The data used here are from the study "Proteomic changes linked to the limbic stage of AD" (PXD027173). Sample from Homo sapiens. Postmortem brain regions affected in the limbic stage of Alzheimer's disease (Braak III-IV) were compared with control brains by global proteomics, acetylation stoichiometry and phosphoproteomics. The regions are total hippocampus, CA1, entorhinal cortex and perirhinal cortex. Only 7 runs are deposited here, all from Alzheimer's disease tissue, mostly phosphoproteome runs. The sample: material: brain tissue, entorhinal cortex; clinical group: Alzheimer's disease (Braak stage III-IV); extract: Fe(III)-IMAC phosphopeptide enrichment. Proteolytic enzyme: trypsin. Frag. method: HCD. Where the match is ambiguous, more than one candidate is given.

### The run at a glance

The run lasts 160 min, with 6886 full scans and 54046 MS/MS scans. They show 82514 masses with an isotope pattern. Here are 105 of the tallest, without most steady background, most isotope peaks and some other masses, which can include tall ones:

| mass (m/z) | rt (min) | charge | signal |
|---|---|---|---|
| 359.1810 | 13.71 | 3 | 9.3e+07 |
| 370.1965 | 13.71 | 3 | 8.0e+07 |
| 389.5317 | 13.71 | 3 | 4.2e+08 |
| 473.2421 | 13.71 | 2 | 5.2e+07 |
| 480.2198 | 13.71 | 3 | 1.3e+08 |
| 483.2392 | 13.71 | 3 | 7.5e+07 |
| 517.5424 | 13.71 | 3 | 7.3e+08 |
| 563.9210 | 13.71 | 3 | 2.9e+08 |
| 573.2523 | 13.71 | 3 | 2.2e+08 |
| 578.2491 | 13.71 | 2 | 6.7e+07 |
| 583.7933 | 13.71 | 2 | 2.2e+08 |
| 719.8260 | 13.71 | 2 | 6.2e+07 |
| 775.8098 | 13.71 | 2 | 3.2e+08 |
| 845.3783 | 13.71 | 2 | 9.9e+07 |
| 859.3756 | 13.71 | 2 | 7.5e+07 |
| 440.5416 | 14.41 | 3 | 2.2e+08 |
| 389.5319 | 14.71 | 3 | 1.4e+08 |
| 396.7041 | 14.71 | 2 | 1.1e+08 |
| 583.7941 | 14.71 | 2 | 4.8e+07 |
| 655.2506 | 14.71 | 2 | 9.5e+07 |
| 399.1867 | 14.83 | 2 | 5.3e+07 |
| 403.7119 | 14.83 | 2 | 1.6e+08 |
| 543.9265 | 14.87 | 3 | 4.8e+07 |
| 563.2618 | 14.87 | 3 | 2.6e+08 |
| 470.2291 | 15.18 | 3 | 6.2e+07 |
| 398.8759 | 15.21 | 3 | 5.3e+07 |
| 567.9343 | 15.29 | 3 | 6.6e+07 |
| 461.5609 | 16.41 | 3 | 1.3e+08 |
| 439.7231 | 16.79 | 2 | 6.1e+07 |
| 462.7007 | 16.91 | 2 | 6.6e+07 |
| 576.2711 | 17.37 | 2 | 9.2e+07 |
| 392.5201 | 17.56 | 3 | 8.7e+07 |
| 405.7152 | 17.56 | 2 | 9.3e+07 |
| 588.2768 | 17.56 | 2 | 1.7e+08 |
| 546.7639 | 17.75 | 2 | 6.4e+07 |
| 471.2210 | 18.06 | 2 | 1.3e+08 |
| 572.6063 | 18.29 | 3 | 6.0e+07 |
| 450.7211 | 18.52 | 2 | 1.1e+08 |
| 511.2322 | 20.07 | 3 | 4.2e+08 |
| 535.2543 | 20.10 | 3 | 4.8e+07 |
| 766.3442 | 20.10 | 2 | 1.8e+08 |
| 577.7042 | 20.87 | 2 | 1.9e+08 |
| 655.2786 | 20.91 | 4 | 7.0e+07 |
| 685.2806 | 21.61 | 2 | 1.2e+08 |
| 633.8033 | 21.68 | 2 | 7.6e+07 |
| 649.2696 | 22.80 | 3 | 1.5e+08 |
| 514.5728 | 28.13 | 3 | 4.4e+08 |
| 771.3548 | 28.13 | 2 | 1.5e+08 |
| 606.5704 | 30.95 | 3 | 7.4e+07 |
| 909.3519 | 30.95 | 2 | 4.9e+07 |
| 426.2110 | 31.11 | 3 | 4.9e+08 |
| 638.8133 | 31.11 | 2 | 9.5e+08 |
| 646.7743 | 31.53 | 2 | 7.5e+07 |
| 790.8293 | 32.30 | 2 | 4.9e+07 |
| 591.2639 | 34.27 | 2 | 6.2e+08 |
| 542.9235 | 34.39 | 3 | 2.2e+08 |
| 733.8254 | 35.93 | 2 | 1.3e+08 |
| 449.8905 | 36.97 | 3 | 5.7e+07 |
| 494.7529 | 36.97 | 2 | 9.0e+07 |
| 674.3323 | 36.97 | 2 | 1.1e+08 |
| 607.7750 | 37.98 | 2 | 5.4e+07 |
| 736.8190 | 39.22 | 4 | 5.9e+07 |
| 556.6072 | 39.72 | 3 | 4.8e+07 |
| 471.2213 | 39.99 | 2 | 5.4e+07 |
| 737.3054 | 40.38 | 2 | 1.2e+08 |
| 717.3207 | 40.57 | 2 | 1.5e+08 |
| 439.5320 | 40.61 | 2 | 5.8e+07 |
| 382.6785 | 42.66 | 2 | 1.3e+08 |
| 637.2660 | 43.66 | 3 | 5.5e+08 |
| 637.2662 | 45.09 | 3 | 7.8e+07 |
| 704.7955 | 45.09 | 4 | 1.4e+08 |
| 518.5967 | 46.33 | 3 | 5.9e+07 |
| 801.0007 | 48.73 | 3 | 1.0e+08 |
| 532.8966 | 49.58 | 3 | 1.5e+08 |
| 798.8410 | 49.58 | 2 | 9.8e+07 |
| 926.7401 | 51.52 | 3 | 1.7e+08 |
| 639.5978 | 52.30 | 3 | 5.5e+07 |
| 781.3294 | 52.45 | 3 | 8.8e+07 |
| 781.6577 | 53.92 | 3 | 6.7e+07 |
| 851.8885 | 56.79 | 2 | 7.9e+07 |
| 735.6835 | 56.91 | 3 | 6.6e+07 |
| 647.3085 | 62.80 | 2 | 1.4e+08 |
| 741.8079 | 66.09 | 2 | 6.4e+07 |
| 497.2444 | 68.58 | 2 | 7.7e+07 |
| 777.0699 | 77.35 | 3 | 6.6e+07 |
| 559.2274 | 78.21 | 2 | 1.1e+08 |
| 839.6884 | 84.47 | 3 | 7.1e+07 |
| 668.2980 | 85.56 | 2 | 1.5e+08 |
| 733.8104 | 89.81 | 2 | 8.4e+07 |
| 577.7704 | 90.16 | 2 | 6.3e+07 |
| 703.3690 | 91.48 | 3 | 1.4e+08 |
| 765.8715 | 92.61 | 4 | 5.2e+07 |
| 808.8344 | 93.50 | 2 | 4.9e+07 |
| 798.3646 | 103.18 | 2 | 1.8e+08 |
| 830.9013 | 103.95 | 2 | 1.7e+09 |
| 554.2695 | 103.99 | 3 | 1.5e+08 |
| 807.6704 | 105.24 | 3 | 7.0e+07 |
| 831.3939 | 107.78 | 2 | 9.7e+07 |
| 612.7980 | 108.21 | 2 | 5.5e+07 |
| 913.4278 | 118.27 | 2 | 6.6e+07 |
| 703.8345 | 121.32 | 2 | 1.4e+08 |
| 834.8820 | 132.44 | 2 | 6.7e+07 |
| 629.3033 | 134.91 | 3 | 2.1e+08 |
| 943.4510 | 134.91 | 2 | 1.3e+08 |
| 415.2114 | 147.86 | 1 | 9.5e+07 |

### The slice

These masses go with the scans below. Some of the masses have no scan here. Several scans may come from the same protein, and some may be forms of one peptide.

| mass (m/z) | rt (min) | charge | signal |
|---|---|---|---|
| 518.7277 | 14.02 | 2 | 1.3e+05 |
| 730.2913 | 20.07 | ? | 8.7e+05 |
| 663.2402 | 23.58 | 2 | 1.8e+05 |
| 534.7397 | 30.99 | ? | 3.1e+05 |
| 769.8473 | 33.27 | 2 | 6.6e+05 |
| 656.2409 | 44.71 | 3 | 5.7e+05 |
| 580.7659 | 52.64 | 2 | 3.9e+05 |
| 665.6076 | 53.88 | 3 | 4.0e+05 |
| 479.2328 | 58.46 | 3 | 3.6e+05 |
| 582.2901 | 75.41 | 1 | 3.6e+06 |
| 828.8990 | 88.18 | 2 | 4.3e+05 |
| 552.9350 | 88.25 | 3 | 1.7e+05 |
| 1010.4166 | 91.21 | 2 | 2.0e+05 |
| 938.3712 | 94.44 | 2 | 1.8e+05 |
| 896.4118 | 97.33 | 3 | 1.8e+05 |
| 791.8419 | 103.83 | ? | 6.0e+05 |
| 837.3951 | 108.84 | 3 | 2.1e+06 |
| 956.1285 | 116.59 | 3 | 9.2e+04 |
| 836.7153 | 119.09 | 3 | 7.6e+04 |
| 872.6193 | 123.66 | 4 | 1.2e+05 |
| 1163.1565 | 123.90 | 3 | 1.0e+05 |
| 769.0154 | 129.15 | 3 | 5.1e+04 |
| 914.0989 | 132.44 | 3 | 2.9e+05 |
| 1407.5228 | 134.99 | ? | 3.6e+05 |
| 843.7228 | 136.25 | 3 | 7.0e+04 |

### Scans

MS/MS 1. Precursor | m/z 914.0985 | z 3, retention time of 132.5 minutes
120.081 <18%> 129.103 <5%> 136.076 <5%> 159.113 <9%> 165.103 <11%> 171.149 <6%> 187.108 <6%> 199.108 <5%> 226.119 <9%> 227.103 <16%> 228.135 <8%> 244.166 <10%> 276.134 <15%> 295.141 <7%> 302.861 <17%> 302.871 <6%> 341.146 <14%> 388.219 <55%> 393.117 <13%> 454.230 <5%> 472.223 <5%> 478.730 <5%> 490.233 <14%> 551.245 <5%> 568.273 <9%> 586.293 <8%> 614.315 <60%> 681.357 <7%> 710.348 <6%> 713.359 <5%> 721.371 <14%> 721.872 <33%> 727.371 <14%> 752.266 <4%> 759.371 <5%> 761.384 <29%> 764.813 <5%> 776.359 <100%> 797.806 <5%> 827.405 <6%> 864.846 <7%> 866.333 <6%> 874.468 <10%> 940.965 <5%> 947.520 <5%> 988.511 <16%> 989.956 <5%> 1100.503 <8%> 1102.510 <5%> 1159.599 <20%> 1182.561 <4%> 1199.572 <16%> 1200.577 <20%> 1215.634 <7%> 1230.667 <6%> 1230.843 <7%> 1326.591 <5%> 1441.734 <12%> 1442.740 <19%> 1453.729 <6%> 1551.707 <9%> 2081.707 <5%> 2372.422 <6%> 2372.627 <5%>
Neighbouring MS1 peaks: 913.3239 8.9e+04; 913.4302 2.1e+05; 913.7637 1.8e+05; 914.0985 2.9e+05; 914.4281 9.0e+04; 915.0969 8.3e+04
Annotation:
mz,ion
120.081,imm(F)
129.103,y1-H2O
171.149,a2
341.146,internal PEN
388.219,y4
454.230,internal PENL
472.223,b5-H2O
490.233,b5
568.273,internal PENLN
614.315,y6
681.357,internal PENLNL
721.371,y13 2+
721.872,y13 2+ isotope
759.371,b8
761.384,y7
874.468,y8
988.511,y9
1100.503,b13-H3PO4
1199.572,b14-H3PO4
1200.577,b14-H3PO4 isotope
1215.634,y11
1441.734,y13
1442.740,y13 isotope
Possible sequences:
1. VVGSM(+15.99)PTAGS(+79.97)AGSVPENLNLFPEPGSK with an M+2 precursor (likely)
2. VVGSM(+15.99)PTAGSAGS(+79.97)VPENLNLFPEPGSK with an M+2 precursor (long shot)
Positional isomers that this scan does not fully resolve.
From: Stromal membrane-associated protein 2 (SMAP2, Q8WU79)

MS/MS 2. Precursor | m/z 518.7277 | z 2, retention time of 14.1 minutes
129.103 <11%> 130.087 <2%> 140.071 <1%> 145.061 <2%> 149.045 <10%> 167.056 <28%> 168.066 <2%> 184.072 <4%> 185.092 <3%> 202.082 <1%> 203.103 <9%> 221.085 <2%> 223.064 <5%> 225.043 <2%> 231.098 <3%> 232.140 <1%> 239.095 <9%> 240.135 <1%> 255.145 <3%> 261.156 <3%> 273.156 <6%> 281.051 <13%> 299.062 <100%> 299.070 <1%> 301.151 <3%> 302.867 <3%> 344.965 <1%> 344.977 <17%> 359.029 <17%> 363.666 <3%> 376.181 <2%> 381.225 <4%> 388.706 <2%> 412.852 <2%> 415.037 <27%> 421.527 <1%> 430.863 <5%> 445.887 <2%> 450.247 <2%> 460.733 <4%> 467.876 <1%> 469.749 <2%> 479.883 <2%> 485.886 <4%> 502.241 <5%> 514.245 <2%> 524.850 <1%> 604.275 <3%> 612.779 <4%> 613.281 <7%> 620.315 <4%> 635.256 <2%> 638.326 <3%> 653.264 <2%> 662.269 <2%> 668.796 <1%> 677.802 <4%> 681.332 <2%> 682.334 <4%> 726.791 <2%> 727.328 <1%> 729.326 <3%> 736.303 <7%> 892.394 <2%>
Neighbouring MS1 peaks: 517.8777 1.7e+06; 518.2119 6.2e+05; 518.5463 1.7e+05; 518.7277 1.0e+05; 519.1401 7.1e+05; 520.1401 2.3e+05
Annotation:
mz,ion
129.103,y1-H2O
130.087,y1-NH3
145.061,b2
184.072,b3-H2O
202.082,b3
273.156,a4
301.151,b4
381.225,y3
450.247,y4-H3PO4
635.256,y5
638.326,y6-H3PO4
736.303,y6
892.394,y8
Possible sequences:
1. GSGVTSS(+79.97)PHK (likely)
2. GSGVTS(+79.97)SPHK (long shot)
Positional isomers that this scan does not fully resolve.
From: Microtubule cross-linking factor 1 (MTCL1, Q9Y4B5)

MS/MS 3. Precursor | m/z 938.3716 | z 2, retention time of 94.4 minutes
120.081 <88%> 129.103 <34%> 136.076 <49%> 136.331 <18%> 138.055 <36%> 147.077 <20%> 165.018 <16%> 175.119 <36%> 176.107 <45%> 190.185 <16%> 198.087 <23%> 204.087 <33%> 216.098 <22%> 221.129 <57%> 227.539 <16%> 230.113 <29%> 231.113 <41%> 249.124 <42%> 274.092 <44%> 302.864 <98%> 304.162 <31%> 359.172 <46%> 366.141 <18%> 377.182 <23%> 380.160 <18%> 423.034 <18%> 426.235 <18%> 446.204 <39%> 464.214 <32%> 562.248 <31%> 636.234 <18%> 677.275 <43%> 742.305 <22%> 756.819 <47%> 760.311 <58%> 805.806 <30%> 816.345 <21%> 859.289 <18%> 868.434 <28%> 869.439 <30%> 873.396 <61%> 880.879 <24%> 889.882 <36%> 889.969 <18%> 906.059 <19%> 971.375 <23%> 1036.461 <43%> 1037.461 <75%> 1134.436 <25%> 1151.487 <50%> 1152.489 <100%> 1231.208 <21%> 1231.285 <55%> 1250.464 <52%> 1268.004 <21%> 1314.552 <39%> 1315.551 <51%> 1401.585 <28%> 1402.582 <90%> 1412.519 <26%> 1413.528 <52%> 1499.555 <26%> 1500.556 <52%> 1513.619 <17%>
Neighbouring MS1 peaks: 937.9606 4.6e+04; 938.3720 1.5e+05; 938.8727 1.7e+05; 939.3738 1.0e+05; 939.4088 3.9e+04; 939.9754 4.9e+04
Annotation:
mz,ion
120.081,imm(F)
136.076,imm(Y)
175.119,y1
198.087,internal QS-H2O
216.098,internal QS
221.129,a2
230.113,internal TQ
231.113,b2-H2O
249.124,b2
304.162,y2
359.172,b3-H2O
377.182,b3
446.204,b4-H2O
464.214,b4
562.248,y4
677.275,y5
742.305,b6
760.311,y6-H3PO4
805.806,y12-NH3 2+
873.396,y7-H3PO4
971.375,y7
1036.461,y8-H3PO4
1134.436,y8
1151.487,y9-H3PO4
1314.552,y10-H3PO4
1315.551,y10-H3PO4 isotope
1401.585,y11-H3PO4
1412.519,y10
1499.555,y11
Possible sequences:
1. FTQSYDYLT(+79.97)DEEER (near certain)
From: RUN domain-containing protein 3A (RUNDC3A, Q59EK9)

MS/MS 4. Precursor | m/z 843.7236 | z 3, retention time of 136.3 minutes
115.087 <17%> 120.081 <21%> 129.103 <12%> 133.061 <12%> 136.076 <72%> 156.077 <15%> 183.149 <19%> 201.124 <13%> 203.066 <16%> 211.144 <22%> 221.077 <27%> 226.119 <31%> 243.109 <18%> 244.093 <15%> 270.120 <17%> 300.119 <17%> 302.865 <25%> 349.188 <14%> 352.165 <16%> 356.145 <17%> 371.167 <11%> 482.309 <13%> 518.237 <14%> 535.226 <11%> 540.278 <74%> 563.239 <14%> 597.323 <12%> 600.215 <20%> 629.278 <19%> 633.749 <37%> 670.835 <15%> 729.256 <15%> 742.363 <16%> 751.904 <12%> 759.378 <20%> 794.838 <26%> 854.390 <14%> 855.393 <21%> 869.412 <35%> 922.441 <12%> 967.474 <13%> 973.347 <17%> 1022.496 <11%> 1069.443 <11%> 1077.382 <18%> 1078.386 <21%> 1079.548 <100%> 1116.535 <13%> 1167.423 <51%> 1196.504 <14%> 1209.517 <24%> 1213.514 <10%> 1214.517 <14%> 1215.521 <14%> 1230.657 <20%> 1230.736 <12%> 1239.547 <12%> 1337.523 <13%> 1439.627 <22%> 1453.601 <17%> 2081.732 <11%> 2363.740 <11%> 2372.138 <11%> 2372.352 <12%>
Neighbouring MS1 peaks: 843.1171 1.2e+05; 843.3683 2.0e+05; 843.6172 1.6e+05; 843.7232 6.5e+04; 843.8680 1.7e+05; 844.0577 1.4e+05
Annotation:
mz,ion
133.061,y1
270.120,y2
349.188,y6 2+
371.167,y3
540.278,y10 2+
869.412,y8
1069.443,b11-H3PO4
1079.548,y10
1167.423,b11
1239.547,b13-H3PO4
1337.523,b13
Possible sequences:
1. GPLTS(+79.97)GSDEENVALPLGDNVLTHN (toss-up)
2. GPLT(+79.97)SGSDEENVALPLGDNVLTHN (long shot)
3. GPLTSGS(+79.97)DEENVALPLGDNVLTHN (long shot)
Positional isomers that this scan does not fully resolve.
From: Cytoplasmic dynein 1 light intermediate chain 2 (DYNC1LI2, O43237)

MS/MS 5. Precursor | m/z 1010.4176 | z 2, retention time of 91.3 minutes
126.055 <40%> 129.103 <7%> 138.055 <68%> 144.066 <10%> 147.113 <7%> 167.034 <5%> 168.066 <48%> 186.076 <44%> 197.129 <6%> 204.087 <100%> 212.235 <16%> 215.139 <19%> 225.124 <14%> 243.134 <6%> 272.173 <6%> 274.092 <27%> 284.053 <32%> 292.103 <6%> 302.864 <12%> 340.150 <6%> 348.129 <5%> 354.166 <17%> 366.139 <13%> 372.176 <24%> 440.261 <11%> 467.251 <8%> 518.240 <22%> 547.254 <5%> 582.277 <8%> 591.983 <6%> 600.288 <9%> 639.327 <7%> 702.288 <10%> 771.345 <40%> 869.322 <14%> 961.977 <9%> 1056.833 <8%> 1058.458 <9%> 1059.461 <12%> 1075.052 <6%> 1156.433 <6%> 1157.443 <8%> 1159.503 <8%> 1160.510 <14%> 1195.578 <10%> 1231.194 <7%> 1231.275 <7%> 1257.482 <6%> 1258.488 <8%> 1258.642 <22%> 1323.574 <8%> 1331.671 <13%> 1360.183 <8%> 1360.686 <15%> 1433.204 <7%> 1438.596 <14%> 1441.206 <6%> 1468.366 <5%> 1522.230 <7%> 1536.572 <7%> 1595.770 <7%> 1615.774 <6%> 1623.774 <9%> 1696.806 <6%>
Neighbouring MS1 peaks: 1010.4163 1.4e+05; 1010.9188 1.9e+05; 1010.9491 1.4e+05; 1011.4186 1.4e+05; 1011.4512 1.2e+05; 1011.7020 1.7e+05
Annotation:
mz,ion
129.103,y1-H2O
147.113,y1
215.139,a2
225.124,b2-H2O
243.134,b2
354.166,b3-H2O
372.176,b3
467.251,b4-H2O
518.240,y4
582.277,b5-H2O
600.288,b5
771.345,y7-H3PO4
869.322,y7
1058.458,y10-H3PO4
1059.461,y10-H3PO4 isotope
1156.433,y10
1159.503,y11-H3PO4
1257.482,y11
1258.488,y11 isotope
Possible sequences:
1. EIEIDYTGTEPSS(+79.97)PC(+57.02)NK (likely)
2. EIEIDYTGTEPS(+79.97)SPC(+57.02)NK (long shot)
Positional isomers that this scan does not fully resolve.
From: Cell cycle control protein 50A (TMEM30A, Q9NV96)

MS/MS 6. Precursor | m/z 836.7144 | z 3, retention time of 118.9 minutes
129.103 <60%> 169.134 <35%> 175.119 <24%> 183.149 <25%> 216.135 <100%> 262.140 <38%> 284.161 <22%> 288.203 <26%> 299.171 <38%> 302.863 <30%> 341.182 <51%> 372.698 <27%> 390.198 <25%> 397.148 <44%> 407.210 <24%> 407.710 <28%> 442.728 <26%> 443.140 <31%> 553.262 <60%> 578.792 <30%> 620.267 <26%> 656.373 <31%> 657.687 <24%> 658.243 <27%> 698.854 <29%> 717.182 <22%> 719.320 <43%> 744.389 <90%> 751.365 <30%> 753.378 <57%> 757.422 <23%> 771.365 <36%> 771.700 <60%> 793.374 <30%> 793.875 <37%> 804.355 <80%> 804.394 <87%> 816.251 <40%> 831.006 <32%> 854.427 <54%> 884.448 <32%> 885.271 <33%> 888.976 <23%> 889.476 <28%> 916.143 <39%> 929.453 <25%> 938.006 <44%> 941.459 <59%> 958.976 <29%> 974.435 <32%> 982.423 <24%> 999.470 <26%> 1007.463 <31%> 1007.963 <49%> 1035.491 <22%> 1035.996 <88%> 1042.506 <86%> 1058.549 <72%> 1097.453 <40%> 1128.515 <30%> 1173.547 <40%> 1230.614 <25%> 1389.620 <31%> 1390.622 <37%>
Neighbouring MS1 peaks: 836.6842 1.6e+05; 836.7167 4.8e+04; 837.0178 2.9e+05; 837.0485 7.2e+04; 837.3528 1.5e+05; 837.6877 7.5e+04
Annotation:
mz,ion
341.182,b4-H3PO4
553.262,b6-H3PO4
620.267,b12-H3PO4 2+
656.373,y6
757.422,y7
929.453,y17 2+
1035.491,y19 2+
1058.549,y10
Possible sequences:
1. ASLS(+79.97)PDASDFEHITAETPSRPLS (likely)
2. AS(+79.97)LSPDASDFEHITAETPSRPLS (long shot)
Positional isomers that this scan does not fully resolve.
From: Cytospin-B (SPECC1, Q5M775)

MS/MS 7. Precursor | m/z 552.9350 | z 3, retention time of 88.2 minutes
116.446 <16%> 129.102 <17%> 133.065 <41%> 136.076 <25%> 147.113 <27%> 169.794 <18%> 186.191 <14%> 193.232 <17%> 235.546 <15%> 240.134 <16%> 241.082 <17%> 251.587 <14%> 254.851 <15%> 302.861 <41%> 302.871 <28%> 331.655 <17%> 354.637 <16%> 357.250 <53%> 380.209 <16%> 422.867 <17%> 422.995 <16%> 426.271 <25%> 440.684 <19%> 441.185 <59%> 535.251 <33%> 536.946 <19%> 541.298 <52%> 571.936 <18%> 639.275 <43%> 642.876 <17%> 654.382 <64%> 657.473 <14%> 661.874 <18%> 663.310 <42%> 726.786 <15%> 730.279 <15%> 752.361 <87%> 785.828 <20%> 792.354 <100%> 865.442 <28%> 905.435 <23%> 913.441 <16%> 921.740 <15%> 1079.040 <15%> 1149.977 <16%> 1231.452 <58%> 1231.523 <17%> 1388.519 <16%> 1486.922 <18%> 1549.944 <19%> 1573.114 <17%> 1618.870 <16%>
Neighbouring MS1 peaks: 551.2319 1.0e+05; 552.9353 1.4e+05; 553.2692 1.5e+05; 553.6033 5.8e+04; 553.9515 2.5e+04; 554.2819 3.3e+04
Annotation:
mz,ion
129.102,y1-H2O
136.076,imm(Y)
147.113,y1
240.134,b2-NH3
357.250,y3
426.271,y4-H3PO4
535.251,b4
541.298,y5-H3PO4
639.275,y5
654.382,y6-H3PO4
663.310,b5
752.361,y6
792.354,b6
865.442,y7
905.435,b7
Possible sequences:
1. KQDYQEILDS(+79.97)PIK (near certain)
From: Solute carrier family 35 member G2 (SLC35G2, Q8TBE7)

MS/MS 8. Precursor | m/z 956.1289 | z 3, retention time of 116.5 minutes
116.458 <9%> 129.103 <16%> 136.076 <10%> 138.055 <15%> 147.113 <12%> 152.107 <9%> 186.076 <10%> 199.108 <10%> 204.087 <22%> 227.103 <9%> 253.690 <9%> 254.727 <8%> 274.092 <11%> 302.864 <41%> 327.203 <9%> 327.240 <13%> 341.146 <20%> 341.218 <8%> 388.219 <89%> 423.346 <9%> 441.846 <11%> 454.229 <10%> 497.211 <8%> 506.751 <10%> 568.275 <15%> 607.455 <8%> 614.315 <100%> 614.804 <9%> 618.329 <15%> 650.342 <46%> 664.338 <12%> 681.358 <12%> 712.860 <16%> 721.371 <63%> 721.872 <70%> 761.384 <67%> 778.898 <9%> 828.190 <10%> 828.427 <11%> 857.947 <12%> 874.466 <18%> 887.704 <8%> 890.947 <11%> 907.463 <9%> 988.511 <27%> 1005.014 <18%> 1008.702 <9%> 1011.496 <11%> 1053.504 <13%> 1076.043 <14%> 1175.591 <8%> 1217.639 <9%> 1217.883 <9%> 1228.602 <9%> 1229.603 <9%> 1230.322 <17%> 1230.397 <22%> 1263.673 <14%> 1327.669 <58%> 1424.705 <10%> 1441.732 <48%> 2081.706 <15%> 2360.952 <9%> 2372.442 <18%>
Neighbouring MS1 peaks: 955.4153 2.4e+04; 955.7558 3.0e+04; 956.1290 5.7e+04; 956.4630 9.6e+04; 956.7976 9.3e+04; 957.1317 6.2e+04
Annotation:
mz,ion
129.103,y1-H2O
147.113,y1
199.108,internal PE-CO
227.103,internal PE
327.240,b3
341.146,internal PEN
341.218,internal LNL
388.219,y4
454.229,internal PENL
568.275,internal PENLN
614.315,y6
614.804,b14-H3PO4 2+
618.329,b6
664.338,b15-H3PO4 2+
681.358,internal PENLNL
712.860,b16-H3PO4 2+
721.371,y13 2+
721.872,y13 2+ isotope
761.384,y7
874.466,y8
890.947,b19-H3PO4 2+
988.511,y9
1053.504,b21 2+
1076.043,y22-H3PO4 2+
1228.602,b14-H3PO4
1229.603,b14-H3PO4 isotope
1327.669,b15-H3PO4
1441.732,y13
Possible sequences:
1. KVVGSM(+15.99)PT(+79.97)AGSAGSVPENLNLFPEPGSK (toss-up)
2. KVVGSM(+15.99)PTAGS(+79.97)AGSVPENLNLFPEPGSK (long shot)
3. KVVGSM(+15.99)PTAGSAGS(+79.97)VPENLNLFPEPGSK (long shot)
Positional isomers that this scan does not fully resolve.
From: Stromal membrane-associated protein 2 (SMAP2, Q8WU79)

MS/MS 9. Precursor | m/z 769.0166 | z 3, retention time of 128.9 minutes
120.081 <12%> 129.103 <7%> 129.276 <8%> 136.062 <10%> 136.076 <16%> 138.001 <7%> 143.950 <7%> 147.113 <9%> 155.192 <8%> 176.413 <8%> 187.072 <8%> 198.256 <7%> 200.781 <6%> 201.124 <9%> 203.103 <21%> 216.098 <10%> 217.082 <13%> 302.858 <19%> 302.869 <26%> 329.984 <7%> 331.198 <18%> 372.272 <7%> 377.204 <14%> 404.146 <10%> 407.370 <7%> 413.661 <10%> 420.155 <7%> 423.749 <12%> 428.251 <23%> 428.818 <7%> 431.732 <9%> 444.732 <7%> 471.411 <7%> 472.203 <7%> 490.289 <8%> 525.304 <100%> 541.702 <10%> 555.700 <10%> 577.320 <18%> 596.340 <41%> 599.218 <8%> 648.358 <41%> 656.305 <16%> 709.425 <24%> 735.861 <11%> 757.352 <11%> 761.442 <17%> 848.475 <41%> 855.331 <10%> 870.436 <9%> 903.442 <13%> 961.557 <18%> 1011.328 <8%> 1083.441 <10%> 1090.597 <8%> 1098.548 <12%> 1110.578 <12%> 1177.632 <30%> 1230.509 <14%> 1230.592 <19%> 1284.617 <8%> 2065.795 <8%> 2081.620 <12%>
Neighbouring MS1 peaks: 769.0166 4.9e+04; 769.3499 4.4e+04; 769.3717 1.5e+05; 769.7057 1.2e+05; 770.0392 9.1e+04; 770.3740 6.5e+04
Annotation:
mz,ion
129.103,y1-H2O
147.113,y1
216.098,internal AGS
377.204,y3
420.155,b4
490.289,y4
577.320,y5
648.358,y6
761.442,y7
848.475,y8
961.557,y9
1011.328,b10-H2O
1090.597,y10
1177.632,y11
Possible sequences:
1. C(+57.02)STAGSS(+79.97)PNSVSELSLASLTEK (likely)
2. C(+57.02)STAGS(+79.97)SPNSVSELSLASLTEK (long shot)
3. C(+57.02)STAGSSPNS(+79.97)VSELSLASLTEK (long shot)
Positional isomers that this scan does not fully resolve.
From: Cytospin-B (SPECC1, Q5M775)

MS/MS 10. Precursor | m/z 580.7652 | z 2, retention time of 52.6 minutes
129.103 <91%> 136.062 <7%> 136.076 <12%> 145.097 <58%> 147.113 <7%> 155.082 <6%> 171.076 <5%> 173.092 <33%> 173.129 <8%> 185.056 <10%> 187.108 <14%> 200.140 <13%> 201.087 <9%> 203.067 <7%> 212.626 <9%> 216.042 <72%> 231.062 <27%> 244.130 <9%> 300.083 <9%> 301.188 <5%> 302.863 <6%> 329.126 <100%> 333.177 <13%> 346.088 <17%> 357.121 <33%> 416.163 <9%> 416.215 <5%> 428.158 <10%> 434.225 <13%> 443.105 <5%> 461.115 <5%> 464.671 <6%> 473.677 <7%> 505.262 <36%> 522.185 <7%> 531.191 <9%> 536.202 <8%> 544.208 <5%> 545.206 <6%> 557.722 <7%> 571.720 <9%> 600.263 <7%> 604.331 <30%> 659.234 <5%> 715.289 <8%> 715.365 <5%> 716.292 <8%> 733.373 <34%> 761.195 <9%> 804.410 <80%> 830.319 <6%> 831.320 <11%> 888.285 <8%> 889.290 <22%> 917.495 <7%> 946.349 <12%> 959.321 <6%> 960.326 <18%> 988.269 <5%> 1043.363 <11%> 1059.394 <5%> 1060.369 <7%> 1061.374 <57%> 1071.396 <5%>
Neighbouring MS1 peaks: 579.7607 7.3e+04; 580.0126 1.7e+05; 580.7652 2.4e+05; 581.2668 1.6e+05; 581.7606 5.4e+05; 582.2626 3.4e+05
Annotation:
mz,ion
129.103,y1-H2O
136.076,imm(Y)
145.097,internal AT-CO
147.113,y1
155.082,internal AT-H2O
173.092,internal AT
201.087,internal AE
216.042,a1
244.130,y5-H2O 2+
329.126,a2
333.177,y3
357.121,b2
416.215,y4-H2O
428.158,b3
434.225,y4
505.262,y5
604.331,y6
715.365,y7-H2O
733.373,y7
804.410,y8
917.495,y9
Possible sequences:
1. Y(+79.97)LAEVATGEK (near certain)
From: 14-3-3 protein gamma (YWHAG, P61981)

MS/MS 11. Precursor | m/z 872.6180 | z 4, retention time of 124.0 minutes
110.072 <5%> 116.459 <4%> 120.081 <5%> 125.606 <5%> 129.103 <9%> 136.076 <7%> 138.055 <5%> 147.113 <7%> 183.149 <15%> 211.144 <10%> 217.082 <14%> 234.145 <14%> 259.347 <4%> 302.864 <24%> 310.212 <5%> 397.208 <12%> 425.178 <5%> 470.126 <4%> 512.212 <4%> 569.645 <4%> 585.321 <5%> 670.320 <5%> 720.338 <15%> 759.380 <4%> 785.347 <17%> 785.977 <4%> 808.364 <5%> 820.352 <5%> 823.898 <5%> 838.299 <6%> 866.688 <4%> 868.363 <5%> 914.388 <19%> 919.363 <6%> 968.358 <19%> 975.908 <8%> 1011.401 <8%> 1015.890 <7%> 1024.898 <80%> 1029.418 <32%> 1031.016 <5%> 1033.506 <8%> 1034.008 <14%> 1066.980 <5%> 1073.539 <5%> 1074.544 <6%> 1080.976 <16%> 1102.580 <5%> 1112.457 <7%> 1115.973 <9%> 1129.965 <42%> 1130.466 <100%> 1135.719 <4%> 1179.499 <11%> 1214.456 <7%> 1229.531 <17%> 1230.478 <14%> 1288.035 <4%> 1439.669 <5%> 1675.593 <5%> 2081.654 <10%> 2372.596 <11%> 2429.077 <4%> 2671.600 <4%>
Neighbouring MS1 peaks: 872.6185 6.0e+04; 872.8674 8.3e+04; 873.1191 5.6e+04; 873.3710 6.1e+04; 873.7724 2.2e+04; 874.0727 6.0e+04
Annotation:
mz,ion
110.072,imm(H)
129.103,y1-H2O
136.076,imm(Y)
147.113,y1
183.149,internal LP-CO
211.144,internal LP
217.082,internal ES
234.145,y2
310.212,internal PLV
397.208,y3
425.178,b4
512.212,b5
670.320,y5
720.338,y12 2+
785.347,y6
820.352,b22 3+
838.299,b15 2+
868.363,prec-NH3 4+
914.388,y7
919.363,b17-H3PO4 2+
968.358,b17 2+
975.908,b18-H3PO4 2+
1011.401,y8-H2O
1015.890,b18-H2O 2+
1024.898,b18 2+
1029.418,y8
1080.976,b20-H3PO4 2+
1112.457,y9-H2O
1129.965,b20 2+
1130.466,y9
1179.499,b21 2+
1214.456,b12-H3PO4
1229.531,y10
1439.669,y12
1675.593,b15
Possible sequences:
1. HSAESSTSEDNS(+79.97)PEHPYLPLVTDEDSWYSK (toss-up)
2. HSAESS(+79.97)TSEDNSPEHPYLPLVTDEDSWYSK (long shot)
3. HSAESSTS(+79.97)EDNSPEHPYLPLVTDEDSWYSK (long shot)
4. HSAESST(+79.97)SEDNSPEHPYLPLVTDEDSWYSK (long shot)
Positional isomers that this scan does not fully resolve.
From: RUN domain-containing protein 3A (RUNDC3A, Q59EK9)

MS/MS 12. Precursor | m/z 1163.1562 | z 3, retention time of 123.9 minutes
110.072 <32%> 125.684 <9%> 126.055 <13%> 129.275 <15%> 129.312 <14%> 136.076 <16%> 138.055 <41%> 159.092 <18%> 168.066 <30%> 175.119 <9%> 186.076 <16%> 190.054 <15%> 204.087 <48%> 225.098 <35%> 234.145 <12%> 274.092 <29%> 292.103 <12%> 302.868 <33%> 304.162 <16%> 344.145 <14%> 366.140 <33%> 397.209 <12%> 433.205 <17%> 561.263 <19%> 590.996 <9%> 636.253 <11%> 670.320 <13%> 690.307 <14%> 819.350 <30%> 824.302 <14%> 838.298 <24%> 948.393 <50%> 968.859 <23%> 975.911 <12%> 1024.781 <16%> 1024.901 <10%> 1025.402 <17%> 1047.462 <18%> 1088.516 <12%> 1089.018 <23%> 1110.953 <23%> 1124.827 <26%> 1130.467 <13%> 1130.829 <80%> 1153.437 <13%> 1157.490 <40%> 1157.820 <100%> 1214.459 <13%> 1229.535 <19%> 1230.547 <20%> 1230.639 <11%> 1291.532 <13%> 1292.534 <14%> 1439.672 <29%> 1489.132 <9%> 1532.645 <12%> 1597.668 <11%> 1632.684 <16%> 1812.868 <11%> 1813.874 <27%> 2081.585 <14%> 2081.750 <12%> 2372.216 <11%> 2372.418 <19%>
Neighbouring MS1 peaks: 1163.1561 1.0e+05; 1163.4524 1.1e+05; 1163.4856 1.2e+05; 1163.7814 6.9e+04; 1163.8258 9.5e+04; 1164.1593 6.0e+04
Annotation:
mz,ion
110.072,imm(H)
136.076,imm(Y)
159.092,imm(W)
204.087,b4-H2O 2+
225.098,b2
234.145,y2
397.209,y3
670.320,y5
838.298,b15 2+
975.911,b18-H3PO4 2+
1024.901,b18 2+
1025.402,b18 2+ isotope
1088.516,y18 2+
1089.018,y18 2+ isotope
1130.467,y9
1157.490,prec-NH3 3+
1157.820,prec-NH3 3+ isotope
1214.459,b12-H3PO4
1229.535,y10
1230.547,y10 isotope
1439.672,y12
1812.868,y15
Possible sequences:
1. HSAES(+79.97)STSEDNSPEHPYLPLVTDEDSWYSK (long shot)
2. HSAESS(+79.97)TSEDNSPEHPYLPLVTDEDSWYSK (long shot)
3. HSAESSTSEDNS(+79.97)PEHPYLPLVTDEDSWYSK (long shot)
4. HSAESSTS(+79.97)EDNSPEHPYLPLVTDEDSWYSK (long shot)
Positional isomers that this scan does not fully resolve.
From: RUN domain-containing protein 3A (RUNDC3A, Q59EK9), if the peptide is right

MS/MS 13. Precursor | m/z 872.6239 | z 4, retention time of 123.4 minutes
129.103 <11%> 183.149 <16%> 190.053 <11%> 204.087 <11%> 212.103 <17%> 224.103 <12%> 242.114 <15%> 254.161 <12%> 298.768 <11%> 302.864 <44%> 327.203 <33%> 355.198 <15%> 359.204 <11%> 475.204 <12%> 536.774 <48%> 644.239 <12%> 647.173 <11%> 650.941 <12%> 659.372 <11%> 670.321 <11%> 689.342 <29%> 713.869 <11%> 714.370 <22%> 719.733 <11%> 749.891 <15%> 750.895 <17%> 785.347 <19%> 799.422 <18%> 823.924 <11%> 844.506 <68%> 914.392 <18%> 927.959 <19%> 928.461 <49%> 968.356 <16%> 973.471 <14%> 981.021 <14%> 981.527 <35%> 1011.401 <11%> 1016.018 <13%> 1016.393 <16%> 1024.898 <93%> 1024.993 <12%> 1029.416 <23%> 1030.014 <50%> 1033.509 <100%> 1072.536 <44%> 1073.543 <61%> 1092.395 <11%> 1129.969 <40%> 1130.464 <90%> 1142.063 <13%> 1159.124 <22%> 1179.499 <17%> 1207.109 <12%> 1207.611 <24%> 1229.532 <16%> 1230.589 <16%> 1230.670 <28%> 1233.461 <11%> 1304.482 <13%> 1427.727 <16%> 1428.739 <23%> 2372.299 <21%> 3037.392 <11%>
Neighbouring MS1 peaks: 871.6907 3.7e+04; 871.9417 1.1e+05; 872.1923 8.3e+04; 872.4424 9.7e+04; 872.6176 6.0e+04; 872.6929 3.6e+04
Annotation:
mz,ion
129.103,y1-H2O
204.087,b4-H2O 2+
670.321,y5
785.347,y6
914.392,y7
968.356,b17 2+
1011.401,y8-H2O
1016.393,b18-NH3 2+
1024.898,b18 2+
1029.416,y8
1129.969,b20 2+
1130.464,y9
1179.499,b21 2+
1229.532,y10
Possible sequences:
1. HSAESSTSEDNSPEHPY(+79.97)LPLVTDEDSWYSK (toss-up)
2. HS(+79.97)AESSTSEDNSPEHPYLPLVTDEDSWYSK (long shot)
Positional isomers that this scan does not fully resolve.
From: RUN domain-containing protein 3A (RUNDC3A, Q59EK9), if the peptide is right

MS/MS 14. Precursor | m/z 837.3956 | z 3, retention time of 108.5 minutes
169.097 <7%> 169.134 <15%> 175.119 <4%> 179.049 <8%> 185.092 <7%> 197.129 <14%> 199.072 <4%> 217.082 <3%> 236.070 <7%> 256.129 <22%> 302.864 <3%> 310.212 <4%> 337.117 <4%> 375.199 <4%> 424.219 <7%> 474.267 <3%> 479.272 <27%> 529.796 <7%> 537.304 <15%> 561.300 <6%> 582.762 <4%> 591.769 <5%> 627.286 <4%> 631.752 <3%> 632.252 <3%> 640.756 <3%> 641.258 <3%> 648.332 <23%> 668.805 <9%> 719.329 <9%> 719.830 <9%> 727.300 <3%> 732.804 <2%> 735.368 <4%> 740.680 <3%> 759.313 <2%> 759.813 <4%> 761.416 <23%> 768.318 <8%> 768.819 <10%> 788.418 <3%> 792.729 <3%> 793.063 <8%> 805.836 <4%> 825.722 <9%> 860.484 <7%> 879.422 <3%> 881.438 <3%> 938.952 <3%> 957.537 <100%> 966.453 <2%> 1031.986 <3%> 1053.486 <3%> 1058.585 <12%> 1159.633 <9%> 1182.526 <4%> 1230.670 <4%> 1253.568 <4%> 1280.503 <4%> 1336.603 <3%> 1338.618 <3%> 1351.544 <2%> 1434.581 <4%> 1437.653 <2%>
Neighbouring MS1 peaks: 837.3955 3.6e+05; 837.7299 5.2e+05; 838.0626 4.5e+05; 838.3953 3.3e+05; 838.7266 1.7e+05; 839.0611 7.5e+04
Annotation: no ion series assigned
Possible sequences: no reliable match

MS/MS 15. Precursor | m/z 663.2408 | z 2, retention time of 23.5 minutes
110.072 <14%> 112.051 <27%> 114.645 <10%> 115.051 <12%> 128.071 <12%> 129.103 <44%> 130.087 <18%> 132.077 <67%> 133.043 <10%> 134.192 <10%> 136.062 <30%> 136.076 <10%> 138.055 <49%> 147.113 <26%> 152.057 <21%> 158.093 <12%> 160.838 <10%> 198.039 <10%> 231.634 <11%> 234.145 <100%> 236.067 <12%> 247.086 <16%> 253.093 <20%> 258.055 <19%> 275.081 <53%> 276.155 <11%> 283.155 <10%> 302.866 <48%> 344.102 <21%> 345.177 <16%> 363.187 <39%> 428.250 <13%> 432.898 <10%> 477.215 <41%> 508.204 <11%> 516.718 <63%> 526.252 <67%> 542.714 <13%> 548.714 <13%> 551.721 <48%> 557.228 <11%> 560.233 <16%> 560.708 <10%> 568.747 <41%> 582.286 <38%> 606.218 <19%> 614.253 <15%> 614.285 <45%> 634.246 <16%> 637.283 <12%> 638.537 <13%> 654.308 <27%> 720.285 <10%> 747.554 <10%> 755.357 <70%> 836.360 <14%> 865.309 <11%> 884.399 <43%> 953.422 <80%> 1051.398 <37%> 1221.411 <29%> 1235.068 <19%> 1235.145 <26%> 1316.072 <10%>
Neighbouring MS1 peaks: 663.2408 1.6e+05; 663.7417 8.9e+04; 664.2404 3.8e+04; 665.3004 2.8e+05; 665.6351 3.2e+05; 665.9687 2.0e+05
Annotation:
mz,ion
129.103,y1-H2O
130.087,y1-NH3
133.043,imm(C(cam))
136.076,imm(Y)
147.113,y1
234.145,y2
247.086,a2
258.055,b2-NH3
275.081,b2
344.102,b3-H3PO4
345.177,y3-H2O
363.187,y3
477.215,y8-H3PO4 2+
508.204,internal QYES
526.252,y4
557.228,y9-H3PO4 2+
606.218,y9 2+
614.253,prec-H3PO4 2+
637.283,y5-NH3
654.308,y5
755.357,y6
865.309,b7-H3PO4
884.399,y7
953.422,y8-H3PO4
1051.398,y8
Possible sequences:
1. NC(+57.02)S(+79.97)ETQYESK (near certain)
From: 14-3-3 protein gamma (YWHAG, P61981)

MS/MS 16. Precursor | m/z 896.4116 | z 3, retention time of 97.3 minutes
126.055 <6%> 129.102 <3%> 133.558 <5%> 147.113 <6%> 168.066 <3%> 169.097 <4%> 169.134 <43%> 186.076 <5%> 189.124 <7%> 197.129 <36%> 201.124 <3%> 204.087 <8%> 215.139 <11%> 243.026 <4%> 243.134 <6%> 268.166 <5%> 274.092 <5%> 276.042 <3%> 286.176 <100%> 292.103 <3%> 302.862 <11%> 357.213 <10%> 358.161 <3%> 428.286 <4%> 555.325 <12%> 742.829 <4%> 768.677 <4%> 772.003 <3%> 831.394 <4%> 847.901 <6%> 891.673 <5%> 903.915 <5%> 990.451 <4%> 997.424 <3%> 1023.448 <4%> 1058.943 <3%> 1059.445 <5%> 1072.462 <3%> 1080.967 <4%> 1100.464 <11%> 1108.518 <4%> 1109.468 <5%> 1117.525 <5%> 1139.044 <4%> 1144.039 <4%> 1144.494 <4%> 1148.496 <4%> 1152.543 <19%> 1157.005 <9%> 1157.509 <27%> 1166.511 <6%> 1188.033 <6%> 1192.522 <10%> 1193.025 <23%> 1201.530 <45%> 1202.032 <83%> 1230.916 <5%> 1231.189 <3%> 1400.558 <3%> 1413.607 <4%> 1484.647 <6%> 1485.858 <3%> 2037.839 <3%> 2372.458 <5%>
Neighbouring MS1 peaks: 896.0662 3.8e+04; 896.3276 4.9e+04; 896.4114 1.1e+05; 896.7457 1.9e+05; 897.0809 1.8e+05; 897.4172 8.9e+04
Annotation:
mz,ion
169.097,internal AP
169.134,internal PV-CO
189.124,y2
197.129,internal PV
201.124,internal SL
215.139,a2
243.134,b2
268.166,y3-H2O
286.176,y3
357.213,y4
358.161,b3
742.829,b15 2+
903.915,b18-H3PO4 2+
997.424,b10
1058.943,b20 2+
1059.445,b20 2+ isotope
1100.464,b21-H2O 2+
1109.468,b21 2+
1152.543,b23-H3PO4 2+
1157.005,b22-H2O 2+
1192.522,b23-H2O 2+
1193.025,b23-NH3 2+
1201.530,b23 2+
1202.032,b23 2+ isotope
1413.607,b14
1484.647,b15
Possible sequences:
1. LEDTAGDTGHSSLEAPRS(+79.97)PDTLAPVA (very likely)
From: CBP80/20-dependent translation initiation factor (CTIF, O43310)

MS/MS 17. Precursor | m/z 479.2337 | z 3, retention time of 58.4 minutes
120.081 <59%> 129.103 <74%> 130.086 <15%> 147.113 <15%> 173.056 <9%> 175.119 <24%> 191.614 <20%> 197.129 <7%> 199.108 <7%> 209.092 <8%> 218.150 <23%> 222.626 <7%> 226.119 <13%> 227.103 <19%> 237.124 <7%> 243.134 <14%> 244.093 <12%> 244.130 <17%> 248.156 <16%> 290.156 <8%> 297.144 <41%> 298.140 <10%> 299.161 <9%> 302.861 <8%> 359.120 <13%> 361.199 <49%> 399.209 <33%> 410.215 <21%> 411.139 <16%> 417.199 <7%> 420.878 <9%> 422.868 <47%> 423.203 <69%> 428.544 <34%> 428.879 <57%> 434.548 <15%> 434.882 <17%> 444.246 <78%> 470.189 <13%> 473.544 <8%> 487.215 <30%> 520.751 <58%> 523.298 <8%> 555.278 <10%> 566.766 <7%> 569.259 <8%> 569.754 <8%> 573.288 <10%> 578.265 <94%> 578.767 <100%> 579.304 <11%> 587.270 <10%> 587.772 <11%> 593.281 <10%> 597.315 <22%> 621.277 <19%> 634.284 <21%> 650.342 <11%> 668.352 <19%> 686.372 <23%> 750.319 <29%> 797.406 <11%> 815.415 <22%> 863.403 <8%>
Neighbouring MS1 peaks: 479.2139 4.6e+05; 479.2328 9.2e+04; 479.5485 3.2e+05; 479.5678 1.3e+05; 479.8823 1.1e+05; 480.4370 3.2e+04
Annotation:
mz,ion
129.103,y1-H2O
130.086,y1-NH3
147.113,y1
218.150,y2
222.626,y4 2+
298.140,internal PEA
399.209,y7-H2O 2+
410.215,b4-H3PO4
411.139,b3
423.203,b7-H2O 2+
444.246,y4
523.298,b5-H3PO4
555.278,y5-H2O
573.288,y5
587.772,y10-H2O 2+
593.281,a5
621.277,b5
686.372,y6
750.319,b6
797.406,y7-H2O
815.415,y7
863.403,b7
Possible sequences:
1. SRS(+79.97)PLELEPEAK (likely)
2. S(+79.97)RSPLELEPEAK (long shot)
Positional isomers that this scan does not fully resolve.
From: DNA damage-binding protein 2 (DDB2, Q92466)

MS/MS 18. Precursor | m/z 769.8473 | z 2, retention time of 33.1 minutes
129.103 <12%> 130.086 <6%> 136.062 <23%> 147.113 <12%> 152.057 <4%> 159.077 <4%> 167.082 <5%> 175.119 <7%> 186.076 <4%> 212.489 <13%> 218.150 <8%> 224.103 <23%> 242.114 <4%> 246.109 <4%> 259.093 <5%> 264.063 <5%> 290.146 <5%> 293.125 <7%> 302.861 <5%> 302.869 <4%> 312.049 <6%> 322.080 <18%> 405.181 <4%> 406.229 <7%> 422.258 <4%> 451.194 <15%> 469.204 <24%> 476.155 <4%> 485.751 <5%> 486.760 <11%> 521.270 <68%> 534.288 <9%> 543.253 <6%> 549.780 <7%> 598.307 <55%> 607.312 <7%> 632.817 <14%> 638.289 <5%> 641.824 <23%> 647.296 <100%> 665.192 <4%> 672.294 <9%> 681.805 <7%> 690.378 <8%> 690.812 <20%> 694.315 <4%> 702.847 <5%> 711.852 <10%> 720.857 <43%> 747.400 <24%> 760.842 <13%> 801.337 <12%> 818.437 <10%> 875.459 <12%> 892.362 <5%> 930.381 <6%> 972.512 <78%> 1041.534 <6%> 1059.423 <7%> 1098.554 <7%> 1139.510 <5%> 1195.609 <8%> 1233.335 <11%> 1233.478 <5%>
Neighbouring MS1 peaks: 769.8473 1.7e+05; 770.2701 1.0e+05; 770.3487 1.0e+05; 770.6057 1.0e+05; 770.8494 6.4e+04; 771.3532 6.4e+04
Annotation:
mz,ion
129.103,y1-H2O
130.086,y1-NH3
147.113,y1
159.077,b2
218.150,y2
224.103,internal GSP-H2O
242.114,internal GSP
246.109,b3
322.080,internal PGS(+79.97)
406.229,y4
469.204,b6-H3PO4
476.155,internal PGS(+79.97)PG
486.760,y11 2+
521.270,y12-H3PO4 2+
534.288,y5
549.780,y13-H3PO4 2+
598.307,y14-H3PO4 2+
638.289,y14-H2O 2+
641.824,y15-H3PO4 2+
647.296,y14 2+
681.805,y15-H2O 2+
690.378,y7
690.812,y15 2+
694.315,b9-H3PO4
720.857,prec-H3PO4 2+
747.400,y8
760.842,prec-H2O 2+
818.437,y9
875.459,y10
972.512,y11
1041.534,y12-H3PO4
1098.554,y13-H3PO4
1139.510,y12
1195.609,y14-H3PO4
Possible sequences:
1. TGSPGS(+79.97)PGAGGVQSTAK (near certain)
From: Cytoplasmic dynein 1 light intermediate chain 2 (DYNC1LI2, O43237)

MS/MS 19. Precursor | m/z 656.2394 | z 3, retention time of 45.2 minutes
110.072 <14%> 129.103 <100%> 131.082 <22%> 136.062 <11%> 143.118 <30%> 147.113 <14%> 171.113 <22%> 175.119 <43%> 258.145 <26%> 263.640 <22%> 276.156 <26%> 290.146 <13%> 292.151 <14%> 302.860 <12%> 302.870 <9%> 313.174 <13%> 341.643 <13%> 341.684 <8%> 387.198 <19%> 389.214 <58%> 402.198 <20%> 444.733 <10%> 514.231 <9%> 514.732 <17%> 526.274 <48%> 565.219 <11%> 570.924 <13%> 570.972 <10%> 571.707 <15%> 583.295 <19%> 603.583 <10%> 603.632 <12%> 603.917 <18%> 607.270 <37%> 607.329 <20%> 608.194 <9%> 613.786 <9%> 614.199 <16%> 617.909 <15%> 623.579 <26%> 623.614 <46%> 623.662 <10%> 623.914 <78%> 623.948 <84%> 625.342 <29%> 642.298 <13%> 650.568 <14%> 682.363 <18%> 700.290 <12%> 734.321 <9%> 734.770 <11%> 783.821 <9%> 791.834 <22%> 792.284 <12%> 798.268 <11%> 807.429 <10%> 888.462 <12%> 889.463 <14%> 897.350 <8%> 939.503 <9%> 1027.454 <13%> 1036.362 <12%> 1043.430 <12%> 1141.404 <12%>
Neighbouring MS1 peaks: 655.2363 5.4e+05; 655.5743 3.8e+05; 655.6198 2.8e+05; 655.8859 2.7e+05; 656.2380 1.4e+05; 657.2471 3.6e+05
Annotation: no ion series assigned
Possible sequences: no peptide assigned

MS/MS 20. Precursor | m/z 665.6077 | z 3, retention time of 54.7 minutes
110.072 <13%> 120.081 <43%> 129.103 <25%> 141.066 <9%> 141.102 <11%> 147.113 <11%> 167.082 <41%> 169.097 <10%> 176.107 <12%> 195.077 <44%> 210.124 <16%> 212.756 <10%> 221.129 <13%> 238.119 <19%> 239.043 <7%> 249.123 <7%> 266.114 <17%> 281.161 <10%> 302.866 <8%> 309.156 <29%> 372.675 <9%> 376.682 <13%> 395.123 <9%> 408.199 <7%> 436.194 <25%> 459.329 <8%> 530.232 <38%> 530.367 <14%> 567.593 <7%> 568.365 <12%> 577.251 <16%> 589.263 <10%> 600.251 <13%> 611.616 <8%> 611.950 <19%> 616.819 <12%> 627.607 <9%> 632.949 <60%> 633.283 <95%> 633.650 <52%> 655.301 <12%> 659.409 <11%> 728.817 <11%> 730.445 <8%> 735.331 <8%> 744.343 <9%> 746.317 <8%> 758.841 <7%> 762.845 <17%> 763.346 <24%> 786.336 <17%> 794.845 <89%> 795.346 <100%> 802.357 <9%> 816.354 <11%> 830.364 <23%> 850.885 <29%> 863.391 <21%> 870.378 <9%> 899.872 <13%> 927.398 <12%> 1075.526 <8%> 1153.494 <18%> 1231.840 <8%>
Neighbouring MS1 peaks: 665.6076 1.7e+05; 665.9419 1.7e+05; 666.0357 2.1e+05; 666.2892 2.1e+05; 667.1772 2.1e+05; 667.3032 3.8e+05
Annotation:
mz,ion
110.072,imm(H)
141.066,b2-H3PO4
238.119,b3-H3PO4
239.043,b2
309.156,b4-H3PO4
372.675,b9-H3PO4 2+
395.123,y3
436.194,internal PGSGH
577.251,y11 2+
632.949,prec-H3PO4 3+
633.283,prec-H3PO4 3+ isotope
744.343,b9-H3PO4
746.317,y15 2+
762.845,y16-CH4SO 2+
763.346,y16-CH4SO 2+ isotope
786.336,y16-NH3 2+
794.845,y16 2+
795.346,y16 2+ isotope
830.364,y17 2+
870.378,y8
927.398,y9
1153.494,y11
Possible sequences:
1. AS(+79.97)PAPGSGHPEGPGAHLDM(+15.99)N (very likely)
From: Mitochondrial import receptor subunit TOM70 (TOMM70, O94826)

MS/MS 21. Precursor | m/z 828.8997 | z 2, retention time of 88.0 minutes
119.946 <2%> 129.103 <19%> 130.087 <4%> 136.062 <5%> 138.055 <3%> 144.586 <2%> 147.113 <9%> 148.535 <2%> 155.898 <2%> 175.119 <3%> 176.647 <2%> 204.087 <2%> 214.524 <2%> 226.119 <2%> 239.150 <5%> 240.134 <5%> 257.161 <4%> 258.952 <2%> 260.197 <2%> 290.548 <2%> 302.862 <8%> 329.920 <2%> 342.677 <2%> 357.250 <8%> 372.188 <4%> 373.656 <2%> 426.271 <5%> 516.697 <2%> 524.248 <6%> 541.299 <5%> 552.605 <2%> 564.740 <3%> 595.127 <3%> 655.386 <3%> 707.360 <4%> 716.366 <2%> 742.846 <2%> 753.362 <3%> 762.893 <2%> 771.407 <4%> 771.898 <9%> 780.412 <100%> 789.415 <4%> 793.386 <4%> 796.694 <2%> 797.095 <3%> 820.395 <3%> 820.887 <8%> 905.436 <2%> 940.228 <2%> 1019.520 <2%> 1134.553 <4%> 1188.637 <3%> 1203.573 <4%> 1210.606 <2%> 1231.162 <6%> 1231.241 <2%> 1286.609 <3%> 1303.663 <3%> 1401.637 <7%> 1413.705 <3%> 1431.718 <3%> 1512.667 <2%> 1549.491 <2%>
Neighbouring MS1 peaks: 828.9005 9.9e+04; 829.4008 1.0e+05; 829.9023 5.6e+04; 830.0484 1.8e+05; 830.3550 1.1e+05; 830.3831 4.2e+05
Same neutral mass as scan 7, at another charge and at about the same time. Shared peaks include that scan's b7, y1 and y3.
Annotation:
mz,ion
129.103,y1-H2O
130.087,y1-NH3
147.113,y1
239.150,b2-H2O
240.134,b2-NH3
257.161,b2
260.197,y2
357.250,y3
372.188,b3
426.271,y4-H3PO4
524.248,y4
541.299,y5-H3PO4
905.436,b7
Possible sequences:
1. KQDYQEILDS(+79.97)PIK (near certain)
From: Solute carrier family 35 member G2 (SLC35G2, Q8TBE7)

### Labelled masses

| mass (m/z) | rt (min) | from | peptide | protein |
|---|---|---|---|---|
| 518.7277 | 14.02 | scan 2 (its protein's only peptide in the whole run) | GSGVTSS(+79.97)PHK (site uncertain) | MTCL1 (rests on one peptide) |
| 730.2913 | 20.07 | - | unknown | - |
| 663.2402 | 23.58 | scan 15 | NC(+57.02)S(+79.97)ETQYESK | YWHAG |
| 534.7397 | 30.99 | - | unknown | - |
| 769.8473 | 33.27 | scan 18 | TGSPGS(+79.97)PGAGGVQSTAK | DYNC1LI2 |
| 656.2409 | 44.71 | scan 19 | unknown | - |
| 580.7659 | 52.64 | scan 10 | Y(+79.97)LAEVATGEK | YWHAG |
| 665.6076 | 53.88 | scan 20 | AS(+79.97)PAPGSGHPEGPGAHLDM(+15.99)N | TOMM70 |
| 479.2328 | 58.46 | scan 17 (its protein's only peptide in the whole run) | SRS(+79.97)PLELEPEAK (site uncertain) | DDB2 (rests on one peptide) |
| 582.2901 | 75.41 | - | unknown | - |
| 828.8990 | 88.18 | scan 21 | KQDYQEILDS(+79.97)PIK | SLC35G2 |
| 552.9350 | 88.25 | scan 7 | KQDYQEILDS(+79.97)PIK | SLC35G2 |
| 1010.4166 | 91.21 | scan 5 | EIEIDYTGTEPSS(+79.97)PC(+57.02)NK (site uncertain) | TMEM30A |
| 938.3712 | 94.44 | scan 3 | FTQSYDYLT(+79.97)DEEER | RUNDC3A |
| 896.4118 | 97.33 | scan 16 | LEDTAGDTGHSSLEAPRS(+79.97)PDTLAPVA | CTIF |
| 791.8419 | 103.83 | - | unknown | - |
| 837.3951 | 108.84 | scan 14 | unknown | - |
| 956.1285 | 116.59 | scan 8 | KVVGSM(+15.99)PT(+79.97)AGSAGSVPENLNLFPEPGSK (site uncertain) | SMAP2 |
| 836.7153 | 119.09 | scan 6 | ASLS(+79.97)PDASDFEHITAETPSRPLS (site uncertain) | SPECC1 |
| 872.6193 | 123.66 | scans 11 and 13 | HSAESSTSEDNSPEHPY(+79.97)LPLVTDEDSWYSK (uncertain) | RUNDC3A, if the peptide is right |
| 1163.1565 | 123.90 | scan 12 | HSAES(+79.97)STSEDNSPEHPYLPLVTDEDSWYSK (only a guess) | RUNDC3A, if the peptide is right |
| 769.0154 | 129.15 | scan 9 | C(+57.02)STAGSS(+79.97)PNSVSELSLASLTEK (site uncertain) | SPECC1 |
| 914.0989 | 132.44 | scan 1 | VVGSM(+15.99)PTAGS(+79.97)AGSVPENLNLFPEPGSK with an M+2 precursor (site uncertain) | SMAP2 |
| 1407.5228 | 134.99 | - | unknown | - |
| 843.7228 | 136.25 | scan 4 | GPLTS(+79.97)GSDEENVALPLGDNVLTHN (site uncertain) | DYNC1LI2 |

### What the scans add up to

- Scans 1 and 8: 2 peptides of Stromal membrane-associated protein 2 (SMAP2, Q8WU79). These scans cover residues 227-254 of its 429 residues.
- Scans 3 and 11: 2 peptides of RUN domain-containing protein 3A (RUNDC3A, Q59EK9). These scans cover residues 207-250 of its 446 residues. Scans 12 and 13 may belong here too.
- Scans 4 and 18: 2 peptides of Cytoplasmic dynein 1 light intermediate chain 2 (DYNC1LI2, O43237). These scans cover residues 199-222 and 441-457 of its 492 residues.
- Scans 6 and 9: 2 peptides of Cytospin-B (SPECC1, Q5M775). These scans cover residues 322-344 and 355-376 of its 1068 residues.
- Scans 10 and 15: 2 peptides of 14-3-3 protein gamma (YWHAG, P61981). These scans cover residues 111-120 and 133-142 of its 247 residues.